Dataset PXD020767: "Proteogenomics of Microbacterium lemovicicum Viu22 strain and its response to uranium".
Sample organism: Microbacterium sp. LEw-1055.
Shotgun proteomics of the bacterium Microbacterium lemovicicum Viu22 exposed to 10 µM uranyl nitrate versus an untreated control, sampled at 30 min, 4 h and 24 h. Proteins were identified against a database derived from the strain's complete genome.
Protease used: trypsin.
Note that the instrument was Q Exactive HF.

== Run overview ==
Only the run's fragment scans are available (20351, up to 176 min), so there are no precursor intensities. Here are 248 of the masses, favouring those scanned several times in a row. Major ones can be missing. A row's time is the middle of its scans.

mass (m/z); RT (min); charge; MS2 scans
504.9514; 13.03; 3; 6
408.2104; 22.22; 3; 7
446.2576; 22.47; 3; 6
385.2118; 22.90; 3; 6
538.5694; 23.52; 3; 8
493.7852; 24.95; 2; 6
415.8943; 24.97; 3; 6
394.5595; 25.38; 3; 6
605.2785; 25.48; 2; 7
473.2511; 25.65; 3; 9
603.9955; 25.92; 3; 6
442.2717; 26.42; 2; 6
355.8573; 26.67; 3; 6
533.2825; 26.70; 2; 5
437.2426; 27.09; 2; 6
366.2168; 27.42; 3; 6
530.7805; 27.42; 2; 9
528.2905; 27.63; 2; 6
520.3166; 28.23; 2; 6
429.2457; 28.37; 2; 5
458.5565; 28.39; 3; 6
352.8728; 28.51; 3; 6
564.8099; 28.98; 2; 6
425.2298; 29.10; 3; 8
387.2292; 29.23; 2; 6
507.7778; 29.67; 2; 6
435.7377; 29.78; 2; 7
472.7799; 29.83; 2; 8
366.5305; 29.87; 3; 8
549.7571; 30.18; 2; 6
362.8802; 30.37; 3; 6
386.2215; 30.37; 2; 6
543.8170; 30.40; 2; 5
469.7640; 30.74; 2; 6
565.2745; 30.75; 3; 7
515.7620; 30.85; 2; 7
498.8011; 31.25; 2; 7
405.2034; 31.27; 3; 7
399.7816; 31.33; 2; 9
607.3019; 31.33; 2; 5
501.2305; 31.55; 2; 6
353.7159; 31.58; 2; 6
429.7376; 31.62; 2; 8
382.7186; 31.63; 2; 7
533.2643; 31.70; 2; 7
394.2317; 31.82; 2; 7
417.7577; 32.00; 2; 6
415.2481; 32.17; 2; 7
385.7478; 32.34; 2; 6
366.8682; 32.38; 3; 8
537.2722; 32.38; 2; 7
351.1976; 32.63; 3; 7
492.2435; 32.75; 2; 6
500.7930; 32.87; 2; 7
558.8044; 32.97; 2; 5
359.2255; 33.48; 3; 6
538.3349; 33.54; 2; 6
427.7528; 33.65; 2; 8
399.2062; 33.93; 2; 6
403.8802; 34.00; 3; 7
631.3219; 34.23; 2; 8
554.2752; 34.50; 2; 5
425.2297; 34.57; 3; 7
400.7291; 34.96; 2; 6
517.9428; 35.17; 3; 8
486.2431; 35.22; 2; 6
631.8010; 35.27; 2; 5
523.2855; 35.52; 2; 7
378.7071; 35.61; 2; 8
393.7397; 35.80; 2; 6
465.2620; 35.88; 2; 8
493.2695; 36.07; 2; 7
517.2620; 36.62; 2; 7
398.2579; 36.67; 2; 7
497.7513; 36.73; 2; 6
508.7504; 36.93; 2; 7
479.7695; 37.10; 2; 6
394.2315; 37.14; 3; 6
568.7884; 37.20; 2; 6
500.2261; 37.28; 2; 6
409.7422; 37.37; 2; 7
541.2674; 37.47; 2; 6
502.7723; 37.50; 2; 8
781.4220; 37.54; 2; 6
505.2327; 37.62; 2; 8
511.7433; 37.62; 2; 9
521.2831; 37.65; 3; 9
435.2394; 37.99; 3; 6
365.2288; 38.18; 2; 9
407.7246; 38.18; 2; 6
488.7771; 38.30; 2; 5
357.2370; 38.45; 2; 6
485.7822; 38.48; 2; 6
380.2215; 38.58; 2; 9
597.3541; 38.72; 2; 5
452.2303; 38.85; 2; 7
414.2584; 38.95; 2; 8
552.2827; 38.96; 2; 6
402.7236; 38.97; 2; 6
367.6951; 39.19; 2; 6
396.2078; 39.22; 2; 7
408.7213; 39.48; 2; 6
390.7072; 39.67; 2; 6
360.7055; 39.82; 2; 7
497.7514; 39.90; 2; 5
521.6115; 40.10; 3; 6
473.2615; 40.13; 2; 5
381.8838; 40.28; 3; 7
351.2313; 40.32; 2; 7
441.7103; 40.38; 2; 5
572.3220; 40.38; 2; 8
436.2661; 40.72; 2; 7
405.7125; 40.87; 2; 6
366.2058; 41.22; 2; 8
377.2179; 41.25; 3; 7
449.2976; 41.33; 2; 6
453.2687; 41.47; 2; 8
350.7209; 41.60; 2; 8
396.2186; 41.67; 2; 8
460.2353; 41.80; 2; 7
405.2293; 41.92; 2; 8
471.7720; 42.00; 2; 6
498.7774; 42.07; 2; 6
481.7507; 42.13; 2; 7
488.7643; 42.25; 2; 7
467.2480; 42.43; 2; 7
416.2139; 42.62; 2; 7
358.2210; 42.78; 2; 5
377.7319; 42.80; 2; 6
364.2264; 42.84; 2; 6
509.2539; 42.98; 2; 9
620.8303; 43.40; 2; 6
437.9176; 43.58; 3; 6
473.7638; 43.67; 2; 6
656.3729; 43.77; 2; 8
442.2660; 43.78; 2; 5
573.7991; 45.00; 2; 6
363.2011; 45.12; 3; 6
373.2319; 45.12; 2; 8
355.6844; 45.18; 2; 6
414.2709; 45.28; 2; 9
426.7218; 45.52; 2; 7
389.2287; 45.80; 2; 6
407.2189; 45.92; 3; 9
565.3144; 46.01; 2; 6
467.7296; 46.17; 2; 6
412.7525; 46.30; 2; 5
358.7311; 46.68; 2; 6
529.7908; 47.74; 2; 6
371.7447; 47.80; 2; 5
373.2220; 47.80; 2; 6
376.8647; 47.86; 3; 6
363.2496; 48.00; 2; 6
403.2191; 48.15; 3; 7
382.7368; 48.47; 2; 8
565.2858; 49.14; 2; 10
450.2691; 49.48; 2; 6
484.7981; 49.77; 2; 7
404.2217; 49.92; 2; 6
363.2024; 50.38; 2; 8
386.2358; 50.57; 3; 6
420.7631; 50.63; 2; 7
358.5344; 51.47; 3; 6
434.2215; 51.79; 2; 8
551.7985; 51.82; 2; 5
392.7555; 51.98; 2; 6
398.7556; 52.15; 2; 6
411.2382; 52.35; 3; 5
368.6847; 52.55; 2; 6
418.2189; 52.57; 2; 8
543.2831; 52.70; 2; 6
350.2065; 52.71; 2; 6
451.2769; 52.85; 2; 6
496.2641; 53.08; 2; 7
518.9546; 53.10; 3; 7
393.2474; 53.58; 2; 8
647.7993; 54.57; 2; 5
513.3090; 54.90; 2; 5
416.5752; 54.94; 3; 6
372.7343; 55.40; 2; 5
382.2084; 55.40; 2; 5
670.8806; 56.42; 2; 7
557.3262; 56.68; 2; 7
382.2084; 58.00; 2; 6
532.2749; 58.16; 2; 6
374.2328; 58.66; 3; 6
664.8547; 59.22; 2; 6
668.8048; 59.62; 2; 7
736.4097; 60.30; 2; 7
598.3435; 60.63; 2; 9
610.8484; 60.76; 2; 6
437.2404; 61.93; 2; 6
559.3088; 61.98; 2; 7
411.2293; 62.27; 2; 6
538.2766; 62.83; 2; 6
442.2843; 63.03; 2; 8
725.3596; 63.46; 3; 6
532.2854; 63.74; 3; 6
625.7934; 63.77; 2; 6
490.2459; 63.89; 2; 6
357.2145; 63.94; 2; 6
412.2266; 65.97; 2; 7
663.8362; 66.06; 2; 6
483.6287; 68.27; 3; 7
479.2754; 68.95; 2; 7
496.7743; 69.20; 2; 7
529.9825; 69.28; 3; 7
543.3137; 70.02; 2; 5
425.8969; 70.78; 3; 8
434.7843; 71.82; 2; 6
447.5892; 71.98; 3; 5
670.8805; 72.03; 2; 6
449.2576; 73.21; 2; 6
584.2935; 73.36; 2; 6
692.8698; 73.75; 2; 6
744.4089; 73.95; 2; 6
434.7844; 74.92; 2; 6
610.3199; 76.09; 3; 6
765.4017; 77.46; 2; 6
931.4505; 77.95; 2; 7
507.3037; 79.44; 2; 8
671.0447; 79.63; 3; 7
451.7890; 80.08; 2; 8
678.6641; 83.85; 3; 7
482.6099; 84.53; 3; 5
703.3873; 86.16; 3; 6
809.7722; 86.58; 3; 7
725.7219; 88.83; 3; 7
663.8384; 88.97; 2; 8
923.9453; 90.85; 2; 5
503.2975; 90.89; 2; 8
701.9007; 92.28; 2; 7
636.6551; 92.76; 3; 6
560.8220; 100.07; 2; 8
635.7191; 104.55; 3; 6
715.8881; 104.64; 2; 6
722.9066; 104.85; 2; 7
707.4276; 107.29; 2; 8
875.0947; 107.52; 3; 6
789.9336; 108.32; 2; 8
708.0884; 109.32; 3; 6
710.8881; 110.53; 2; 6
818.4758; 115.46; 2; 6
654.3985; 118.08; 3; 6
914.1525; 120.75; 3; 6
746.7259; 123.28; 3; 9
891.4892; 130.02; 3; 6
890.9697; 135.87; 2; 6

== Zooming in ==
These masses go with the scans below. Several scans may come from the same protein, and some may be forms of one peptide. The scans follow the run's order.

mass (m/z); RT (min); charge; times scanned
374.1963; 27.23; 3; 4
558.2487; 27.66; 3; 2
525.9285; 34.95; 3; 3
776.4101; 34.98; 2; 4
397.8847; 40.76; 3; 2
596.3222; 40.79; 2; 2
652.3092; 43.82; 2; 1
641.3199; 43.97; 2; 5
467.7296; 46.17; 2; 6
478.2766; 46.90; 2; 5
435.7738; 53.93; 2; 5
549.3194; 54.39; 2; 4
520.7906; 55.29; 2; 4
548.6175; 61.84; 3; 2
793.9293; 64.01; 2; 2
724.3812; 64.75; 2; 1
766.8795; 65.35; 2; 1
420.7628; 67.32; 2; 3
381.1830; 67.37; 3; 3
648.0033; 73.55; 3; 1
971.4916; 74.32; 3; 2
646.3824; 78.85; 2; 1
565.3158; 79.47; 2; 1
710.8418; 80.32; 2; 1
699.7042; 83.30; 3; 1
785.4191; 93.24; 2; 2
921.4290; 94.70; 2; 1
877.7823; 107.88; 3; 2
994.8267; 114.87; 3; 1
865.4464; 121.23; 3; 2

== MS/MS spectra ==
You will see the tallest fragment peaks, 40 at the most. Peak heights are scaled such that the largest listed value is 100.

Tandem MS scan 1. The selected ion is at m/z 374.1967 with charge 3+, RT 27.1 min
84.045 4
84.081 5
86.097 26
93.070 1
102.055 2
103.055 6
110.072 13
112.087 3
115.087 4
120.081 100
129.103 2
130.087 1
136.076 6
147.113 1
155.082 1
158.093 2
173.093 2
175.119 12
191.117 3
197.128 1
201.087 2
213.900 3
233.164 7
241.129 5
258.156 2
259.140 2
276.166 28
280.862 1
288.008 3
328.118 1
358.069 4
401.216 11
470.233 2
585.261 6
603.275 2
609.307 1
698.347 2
Fragment ions:
immonium F 120.081
y1 175.119
immonium E-18 84.045
immonium R-17 112.087
y1-17 158.093
b2 173.093
y5 603.275
immonium E 102.055
b2-18 155.082
Top hit: TAVVFGENQR
Match confidence: long shot
Protein: AMP-dependent synthetase (RSA3_06890, A0A147F8T0, Microbacterium testaceum), if the peptide is right

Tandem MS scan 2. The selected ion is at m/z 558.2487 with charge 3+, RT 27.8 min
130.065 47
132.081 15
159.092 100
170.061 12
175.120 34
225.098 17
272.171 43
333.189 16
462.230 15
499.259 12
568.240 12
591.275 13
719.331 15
Fragment ions:
immonium W 159.092
y1 175.120
b2 225.098
y3 333.189
y6 719.331
y4 462.230
y5 591.275
b5 568.240
Top hit: SHQQSAWEQEEASR
Match confidence: near certain

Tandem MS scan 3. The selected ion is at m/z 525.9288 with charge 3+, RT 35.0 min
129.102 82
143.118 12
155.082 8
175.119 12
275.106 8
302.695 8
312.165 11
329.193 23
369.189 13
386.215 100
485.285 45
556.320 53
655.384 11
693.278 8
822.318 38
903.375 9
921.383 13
Fragment ions:
y4 386.215
y6 556.320
y5 485.285
b7 822.318
y3 329.193
b8 921.383
y4-17 369.189
y1 175.119
y3-17 312.165
y7 655.384
b8-18 903.375
internal GP 155.082
b6 693.278
Top hit: EKPQEGEVVAVGPGR and an aluminium ion in place of three protons (+23.958 Da), position not fixed by the fragments
Match confidence: very likely
Protein: Co-chaperonin GroES (groE, A0A4Y3QG41, Microbacterium testaceum)

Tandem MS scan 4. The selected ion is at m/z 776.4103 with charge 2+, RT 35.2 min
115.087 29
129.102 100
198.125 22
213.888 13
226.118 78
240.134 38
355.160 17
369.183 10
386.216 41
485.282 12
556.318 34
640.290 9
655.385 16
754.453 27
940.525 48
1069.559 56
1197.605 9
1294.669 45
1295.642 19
Relative to scan 3, this peptide measures about 23.96 Da lighter. Recurring here: scan 3's y4, y5, y6 and y7.
Fragment ions:
internal PQ 226.118
y11 1069.559
y10 940.525
y13 1294.669
y4 386.216
b2-18 240.134
y6 556.318
y8 754.453
internal PQ-28 198.125
internal PQE 355.160
y7 655.385
y5 485.282
y4-17 369.183
y12 1197.605
internal PQEGEV 640.290
Top hit: EKPQEGEVVAVGPGR
Match confidence: near certain
Protein: Co-chaperonin GroES (groE, A0A4Y3QG41, Microbacterium testaceum)

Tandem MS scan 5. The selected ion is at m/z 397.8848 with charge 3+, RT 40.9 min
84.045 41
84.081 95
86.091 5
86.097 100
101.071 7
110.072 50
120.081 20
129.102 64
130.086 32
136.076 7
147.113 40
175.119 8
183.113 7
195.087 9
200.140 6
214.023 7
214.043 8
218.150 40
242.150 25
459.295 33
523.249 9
Fragment ions:
immonium L/I 86.097
immonium K-17 84.081
y1-18 129.102
immonium Q-17 84.045
y1 147.113
y2 218.150
y5 459.295
y1-17 130.086
internal GAI 242.150
immonium F 120.081
immonium Q 101.071
y2-18 200.140
Top hit: KFDDQVGAIAK
Match confidence: very likely
Protein: 4-hydroxy-3-methylbut-2-en-1-yl diphosphate synthase (flavodoxin) (ispG, A0A147EXR6, Microbacterium testaceum)

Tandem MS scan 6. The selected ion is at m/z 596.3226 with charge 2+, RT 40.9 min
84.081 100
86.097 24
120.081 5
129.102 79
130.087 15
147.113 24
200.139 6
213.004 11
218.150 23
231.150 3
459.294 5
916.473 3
Same neutral mass as scan 5, at another charge and at about the same time. Recurring here: that scan's y1, y2 and y5.
Fragment ions:
immonium K-17 84.081
y1-18 129.102
y1 147.113
immonium L/I 86.097
y2 218.150
y1-17 130.087
y2-18 200.139
y5 459.294
immonium F 120.081
y9 916.473
Top hit: KFDDQVGAIAK
Match confidence: very likely
Protein: 4-hydroxy-3-methylbut-2-en-1-yl diphosphate synthase (flavodoxin) (ispG, A0A147EXR6, Microbacterium testaceum)

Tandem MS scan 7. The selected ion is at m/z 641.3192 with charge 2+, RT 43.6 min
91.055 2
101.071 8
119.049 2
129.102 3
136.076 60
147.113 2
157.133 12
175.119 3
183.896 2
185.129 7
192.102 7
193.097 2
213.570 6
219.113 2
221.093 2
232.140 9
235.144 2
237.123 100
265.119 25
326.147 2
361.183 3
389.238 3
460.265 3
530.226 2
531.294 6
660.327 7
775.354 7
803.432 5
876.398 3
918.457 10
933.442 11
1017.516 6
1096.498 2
Fragment ions:
a2 237.123
immonium Y 136.076
b2 265.119
internal AL-28 157.133
y9 918.457
internal AL 185.129
y10 1017.516
y8 803.432
y3 389.238
y1-18 129.102
y1 147.113
Top hit: TYVDGANTALEK
Match confidence: very likely

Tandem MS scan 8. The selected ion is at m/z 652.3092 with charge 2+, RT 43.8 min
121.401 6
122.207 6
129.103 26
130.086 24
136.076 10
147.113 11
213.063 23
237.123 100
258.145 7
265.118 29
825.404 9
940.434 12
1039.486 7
Fragment ions:
a2 237.123
b2 265.118
y1-18 129.103
y1-17 130.086
y9 940.434
y1 147.113
immonium Y 136.076
y8 825.404
y10 1039.486
Top hit: TYVDGANTALEK with a sodium ion in place of a proton (+21.982 Da); the site is not settled
Match confidence: toss-up

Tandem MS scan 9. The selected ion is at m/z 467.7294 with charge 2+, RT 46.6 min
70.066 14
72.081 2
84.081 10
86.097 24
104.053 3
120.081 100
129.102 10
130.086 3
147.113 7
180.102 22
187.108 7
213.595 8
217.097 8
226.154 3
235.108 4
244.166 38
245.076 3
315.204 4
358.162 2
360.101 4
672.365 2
Fragment ions:
immonium F 120.081
y2 244.166
immonium L/I 86.097
immonium P 70.066
immonium K-17 84.081
y1-18 129.102
y1 147.113
a2 235.108
y3 315.204
internal DDE 360.101
y2-18 226.154
y1-17 130.086
internal DE 245.076
internal DEL 358.162
y6 672.365
Top hit: FDDELAPK
Match confidence: near certain
Protein: Succinate--CoA ligase [ADP-forming] subunit beta (sucC, A0A2T7W0C1, Microbacterium testaceum)

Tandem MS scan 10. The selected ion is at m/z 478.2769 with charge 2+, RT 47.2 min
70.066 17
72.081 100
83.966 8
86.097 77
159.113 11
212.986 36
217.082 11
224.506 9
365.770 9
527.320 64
Fragment ions:
immonium V 72.081
immonium L/I 86.097
y5 527.320
immonium P 70.066
b2 217.082
Top hit: ESVLPPSVK
Match confidence: very likely

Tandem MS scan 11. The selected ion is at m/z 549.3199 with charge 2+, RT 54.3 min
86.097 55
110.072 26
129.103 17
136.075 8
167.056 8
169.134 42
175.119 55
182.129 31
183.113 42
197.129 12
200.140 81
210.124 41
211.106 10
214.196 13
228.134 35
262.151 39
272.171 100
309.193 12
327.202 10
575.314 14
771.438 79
Fragment ions:
a2 200.140
y7 771.438
immonium L/I 86.097
y1 175.119
internal VP-28 169.134
b2-18 210.124
y2 262.151
b2 228.134
y5 575.314
internal VP 197.129
b3-18 309.193
b3 327.202
b2-17 211.106
Top hit: QVVPVAIESR
Match confidence: near certain

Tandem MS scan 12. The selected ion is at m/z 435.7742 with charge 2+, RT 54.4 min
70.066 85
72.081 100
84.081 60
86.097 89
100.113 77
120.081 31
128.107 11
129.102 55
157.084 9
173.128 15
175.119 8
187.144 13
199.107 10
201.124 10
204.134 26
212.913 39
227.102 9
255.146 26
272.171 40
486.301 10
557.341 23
Fragment ions:
immonium V 72.081
immonium L/I 86.097
immonium P 70.066
y2 272.171
y2-17 255.146
y5 557.341
a2 173.128
b2 201.124
y1 175.119
Top hit: VTIATLPR
Match confidence: near certain

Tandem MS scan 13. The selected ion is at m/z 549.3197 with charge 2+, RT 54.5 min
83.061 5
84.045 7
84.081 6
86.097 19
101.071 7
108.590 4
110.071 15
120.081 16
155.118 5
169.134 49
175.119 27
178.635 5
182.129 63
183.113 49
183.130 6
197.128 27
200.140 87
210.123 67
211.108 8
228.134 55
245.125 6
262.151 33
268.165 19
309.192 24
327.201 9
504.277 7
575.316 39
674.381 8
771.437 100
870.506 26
Same precursor as scan 11 and at about the same time. The peaks in common include that scan's b2, b3, y1, y2, y5 and y7.
Fragment ions:
y7 771.437
a2 200.140
b2-18 210.123
b2 228.134
internal VP-28 169.134
y5 575.316
y2 262.151
internal VP 197.128
y1 175.119
y8 870.506
b3-18 309.192
internal PVA 268.165
immonium L/I 86.097
b3 327.201
y6 674.381
b2-17 211.108
immonium E-18 84.045
a1 101.071
y4 504.277
y2-17 245.125
Top hit: QVVPVAIESR
Match confidence: near certain

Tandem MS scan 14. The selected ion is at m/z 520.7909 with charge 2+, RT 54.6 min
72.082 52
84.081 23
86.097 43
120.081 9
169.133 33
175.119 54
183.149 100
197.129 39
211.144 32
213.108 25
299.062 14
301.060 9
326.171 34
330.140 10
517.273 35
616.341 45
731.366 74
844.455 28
Fragment ions:
internal PI-28 183.149
y7 731.366
y1 175.119
immonium V 72.082
y6 616.341
immonium L/I 86.097
b2 197.129
y5 517.273
internal PID 326.171
a2 169.133
internal PI 211.144
y8 844.455
y3-17 330.140
Top hit: VPIDVAVGDR
Match confidence: likely
Other possibilities: VPLDVAVGDR (long shot)
The I/L forms fit the peaks equally well.
Protein: Co-chaperonin GroES (groE, A0A4Y3QG41, Microbacterium testaceum)

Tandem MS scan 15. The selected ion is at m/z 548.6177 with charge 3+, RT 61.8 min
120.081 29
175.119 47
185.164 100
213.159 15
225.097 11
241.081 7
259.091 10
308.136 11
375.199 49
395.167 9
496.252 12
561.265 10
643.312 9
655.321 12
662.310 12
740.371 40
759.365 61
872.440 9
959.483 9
Fragment ions:
a2 185.164
y7 759.365
y3 375.199
y1 175.119
immonium F 120.081
b2 213.159
y6 662.310
internal HS 225.097
y5 561.265
y8 872.440
y9 959.483
Top hit: VLFSTHSIPTADAER
Match confidence: near certain
Protein: Coproporphyrin III ferrochelatase (cpfC, A0A2T7WN91, Microbacterium testaceum)

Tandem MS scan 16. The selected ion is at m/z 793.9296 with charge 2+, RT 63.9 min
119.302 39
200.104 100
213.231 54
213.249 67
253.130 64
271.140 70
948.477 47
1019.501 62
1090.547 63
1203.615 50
Fragment ions:
b2 200.104
b3 271.140
b3-18 253.130
y11 1090.547
y10 1019.501
y12 1203.615
y9 948.477
Top hit: QAAILAAGGSITQETR
Match confidence: very likely

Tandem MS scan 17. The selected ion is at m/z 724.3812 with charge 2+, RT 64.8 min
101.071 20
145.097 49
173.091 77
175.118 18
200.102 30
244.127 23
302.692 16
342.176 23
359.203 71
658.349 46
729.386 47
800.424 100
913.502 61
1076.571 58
Fragment ions:
y8 800.424
b2 173.091
y3 359.203
y9 913.502
y10 1076.571
a2 145.097
y7 729.386
y6 658.349
internal AQ 200.102
y3-17 342.176
b3 244.127
immonium Q 101.071
y1 175.118
Top hit: TAAQYIAAGIEPSR
Match confidence: near certain
Protein: Tryptophan--tRNA ligase (trpS, A0A4Y3QH95, Microbacterium testaceum)

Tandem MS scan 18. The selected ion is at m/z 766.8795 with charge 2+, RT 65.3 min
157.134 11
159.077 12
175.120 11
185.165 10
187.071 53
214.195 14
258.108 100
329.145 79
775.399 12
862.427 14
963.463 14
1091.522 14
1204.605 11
Fragment ions:
b3 258.108
b4 329.145
b2 187.071
y10 1091.522
y8 862.427
y9 963.463
a2 159.077
y7 775.399
y1 175.120
y11 1204.605
Top hit: DAAAIQTSADELTAR
Match confidence: near certain

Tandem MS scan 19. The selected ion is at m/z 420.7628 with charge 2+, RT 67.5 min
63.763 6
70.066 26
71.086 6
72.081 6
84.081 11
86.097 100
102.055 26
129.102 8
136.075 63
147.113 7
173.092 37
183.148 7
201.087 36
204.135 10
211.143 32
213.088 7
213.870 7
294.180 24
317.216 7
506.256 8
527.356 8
Fragment ions:
immonium L/I 86.097
a2 173.092
b2 201.087
internal LP 211.143
immonium E 102.055
immonium P 70.066
immonium K-17 84.081
y2 204.135
y1-18 129.102
y5 527.356
y1 147.113
y3 317.216
internal LP-28 183.148
Top hit: AELPLIGK
Match confidence: near certain

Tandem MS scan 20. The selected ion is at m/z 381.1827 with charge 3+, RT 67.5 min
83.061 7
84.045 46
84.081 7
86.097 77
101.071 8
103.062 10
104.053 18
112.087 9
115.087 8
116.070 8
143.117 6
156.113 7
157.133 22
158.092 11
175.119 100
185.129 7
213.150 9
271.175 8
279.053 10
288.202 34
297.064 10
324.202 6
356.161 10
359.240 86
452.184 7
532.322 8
Fragment ions: no assignments
Top hit: not identified

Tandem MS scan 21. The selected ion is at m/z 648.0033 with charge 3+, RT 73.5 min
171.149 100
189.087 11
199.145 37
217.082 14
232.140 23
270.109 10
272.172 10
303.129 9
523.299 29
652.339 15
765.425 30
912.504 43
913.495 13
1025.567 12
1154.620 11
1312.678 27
Fragment ions:
a2 171.149
y7 912.504
b2 199.145
y6 765.425
y4 523.299
y11 1312.678
y2 232.140
y5 652.339
internal TD 217.082
y8 1025.567
y9 1154.620
internal TD-28 189.087
Top hit: VVTDSQGTELFLEYKGR
Match confidence: near certain
Protein: Large ribosomal subunit protein bL32 (rpmF, A0A147F742, Microbacterium testaceum)

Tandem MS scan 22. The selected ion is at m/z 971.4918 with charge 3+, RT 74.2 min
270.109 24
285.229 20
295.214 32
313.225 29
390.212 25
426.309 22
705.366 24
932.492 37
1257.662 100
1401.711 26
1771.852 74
Fragment ions:
y11 1257.662
y17 1771.852
y8 932.492
b3-18 295.214
b3 313.225
y13 1401.711
y3 390.212
internal PGD 270.109
y6 705.366
b4 426.309
a3 285.229
Top hit: KAIIDQYATHPGDTGSPEVQVAMLSQR
Match confidence: very likely

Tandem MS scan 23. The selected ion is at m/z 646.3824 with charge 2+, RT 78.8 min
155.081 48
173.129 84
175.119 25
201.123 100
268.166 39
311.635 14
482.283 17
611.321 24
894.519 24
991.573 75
Fragment ions:
b2 201.123
a2 173.129
y9 991.573
internal PG 155.081
internal PGL 268.166
y1 175.119
y8 894.519
y5 611.321
y4 482.283
Top hit: SLVPGLLEVAHR via the M+1 peak
Match confidence: very likely

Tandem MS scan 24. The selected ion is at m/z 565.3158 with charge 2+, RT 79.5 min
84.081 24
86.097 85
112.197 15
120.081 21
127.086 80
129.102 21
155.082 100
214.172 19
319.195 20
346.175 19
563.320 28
Fragment ions:
b2 155.082
immonium L/I 86.097
a2 127.086
y5 563.320
immonium K-17 84.081
y1-18 129.102
immonium F 120.081
y3 319.195
internal PFT 346.175
Top hit: GPLEGIPFTAK
Match confidence: very likely

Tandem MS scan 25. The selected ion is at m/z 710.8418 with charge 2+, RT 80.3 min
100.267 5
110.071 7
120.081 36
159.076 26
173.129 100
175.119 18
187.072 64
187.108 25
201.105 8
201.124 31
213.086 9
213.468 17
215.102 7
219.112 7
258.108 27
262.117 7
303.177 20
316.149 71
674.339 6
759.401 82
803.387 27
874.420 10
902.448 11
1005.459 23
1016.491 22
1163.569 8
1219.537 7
Fragment ions:
b2 187.072
immonium F 120.081
b3 258.108
y6 803.387
a2 159.076
y8 1016.491
y2 303.177
y1 175.119
y7 902.448
y9 1163.569
y5 674.339
Top hit: DAAFNVEELEQR
Match confidence: near certain
Probable second peptide in the scan: SIDVMDPTSELGR [z=2] - b2 201.124, b3 316.149, y7 759.401, y8 874.420, y9 1005.459

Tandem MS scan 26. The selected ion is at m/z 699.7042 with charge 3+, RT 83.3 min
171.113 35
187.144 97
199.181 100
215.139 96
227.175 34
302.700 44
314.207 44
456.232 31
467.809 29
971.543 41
Fragment ions:
a2 199.181
b3 314.207
b2 227.175
y4 456.232
Top hit: LLSASNAGDGSLVELTLHSGR
Match confidence: toss-up

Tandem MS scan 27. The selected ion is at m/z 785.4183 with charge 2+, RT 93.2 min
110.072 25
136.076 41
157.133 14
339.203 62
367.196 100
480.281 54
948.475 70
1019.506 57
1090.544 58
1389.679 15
Compared with scan 16, this peptide measures about 17.02 Da lighter. Recurring here: that scan's y9, y10 and y11.
Fragment ions:
b4 367.196
y9 948.475
a4 339.203
y11 1090.544
y10 1019.506
b5 480.281
Top hit: [Gln->pyro-Glu]-QAAILAAGGSITQETR
Match confidence: very likely

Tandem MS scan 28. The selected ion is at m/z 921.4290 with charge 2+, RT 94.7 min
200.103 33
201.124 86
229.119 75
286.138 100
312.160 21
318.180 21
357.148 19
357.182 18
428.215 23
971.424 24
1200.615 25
Fragment ions:
b3 286.138
a2 201.124
b2 229.119
internal GAA 200.103
y10 971.424
b5 428.215
y4 357.148
b4 357.182
Top hit: DLGAAASTALADAELDHSGG
Match confidence: very likely

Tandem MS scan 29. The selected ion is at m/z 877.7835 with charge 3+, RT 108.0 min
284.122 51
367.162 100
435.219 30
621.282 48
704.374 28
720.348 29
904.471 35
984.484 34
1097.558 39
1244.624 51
Fragment ions:
internal PGE 284.122
b11 1244.624
y7 621.282
b10 1097.558
y10 904.471
b9 984.484
y5 435.219
y8 720.348
b7-18 704.374
Top hit: EVIHGVSFDIFPGETVAIVGESGSGK
Match confidence: very likely

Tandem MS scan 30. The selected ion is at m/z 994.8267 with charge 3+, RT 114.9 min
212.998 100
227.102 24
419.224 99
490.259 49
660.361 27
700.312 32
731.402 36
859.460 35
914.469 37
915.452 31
Fragment ions:
y4 419.224
y5 490.259
y8 731.402
y10 859.460
b6 700.312
y7 660.361
internal EP 227.102
Top hit: LDDNLEPLGPGTYLDPEAAAAGAAAVASQGK
Match confidence: toss-up

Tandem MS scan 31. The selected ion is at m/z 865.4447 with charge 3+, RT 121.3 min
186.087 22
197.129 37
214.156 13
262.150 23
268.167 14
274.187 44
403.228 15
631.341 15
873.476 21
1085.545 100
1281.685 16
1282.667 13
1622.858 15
Fragment ions:
y9 1085.545
y2 274.187
internal PV 197.129
b2 186.087
y7 873.476
y3 403.228
y5 631.341
Top hit: NAGGQALSVLTVDSPVPDELLDEVR
Match confidence: very likely

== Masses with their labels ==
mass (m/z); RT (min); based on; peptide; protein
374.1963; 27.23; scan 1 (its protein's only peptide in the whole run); TAVVFGENQR (only a guess); AMP-dependent synthetase (A0A147F8T0), if the peptide is right (rests on one peptide)
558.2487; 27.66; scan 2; SHQQSAWEQEEASR; -
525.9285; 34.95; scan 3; EKPQEGEVVAVGPGR with an aluminium ion in place of three protons (+23.958 Da); the site is not settled; groE
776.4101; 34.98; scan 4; EKPQEGEVVAVGPGR; groE
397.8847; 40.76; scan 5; KFDDQVGAIAK; ispG
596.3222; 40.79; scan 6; KFDDQVGAIAK; ispG
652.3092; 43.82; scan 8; TYVDGANTALEK with a sodium ion in place of a proton (+21.982 Da); the site is not settled (only a guess); -
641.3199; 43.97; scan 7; TYVDGANTALEK; -
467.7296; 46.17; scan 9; FDDELAPK; sucC
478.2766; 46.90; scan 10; ESVLPPSVK; -
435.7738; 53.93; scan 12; VTIATLPR; -
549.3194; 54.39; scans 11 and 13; QVVPVAIESR; -
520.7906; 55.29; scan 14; VPIDVAVGDR (I or L uncertain); groE
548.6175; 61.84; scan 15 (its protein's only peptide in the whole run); VLFSTHSIPTADAER; cpfC (rests on one peptide)
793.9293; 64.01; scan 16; QAAILAAGGSITQETR; -
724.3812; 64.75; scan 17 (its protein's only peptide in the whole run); TAAQYIAAGIEPSR; trpS (rests on one peptide)
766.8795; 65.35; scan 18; DAAAIQTSADELTAR; -
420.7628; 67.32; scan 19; AELPLIGK; -
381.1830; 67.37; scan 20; no label; -
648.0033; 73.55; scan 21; VVTDSQGTELFLEYKGR; rpmF
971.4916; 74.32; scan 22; KAIIDQYATHPGDTGSPEVQVAMLSQR; -
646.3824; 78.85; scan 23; SLVPGLLEVAHR via the M+1 peak; -
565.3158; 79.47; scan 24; GPLEGIPFTAK; -
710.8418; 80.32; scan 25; DAAFNVEELEQR; -
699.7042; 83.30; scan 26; LLSASNAGDGSLVELTLHSGR (uncertain); -
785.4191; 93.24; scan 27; [Gln->pyro-Glu]-QAAILAAGGSITQETR; -
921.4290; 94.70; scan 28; DLGAAASTALADAELDHSGG; -
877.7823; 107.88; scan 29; EVIHGVSFDIFPGETVAIVGESGSGK; -
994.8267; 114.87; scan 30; LDDNLEPLGPGTYLDPEAAAAGAAAVASQGK (uncertain); -
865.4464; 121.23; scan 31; NAGGQALSVLTVDSPVPDELLDEVR; -

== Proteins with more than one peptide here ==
- Scans 3, 4 and 14: 2 peptides of Co-chaperonin GroES (groE, A0A4Y3QG41, Microbacterium testaceum). These scans cover residues 35-49 and 57-66 of its 98 residues.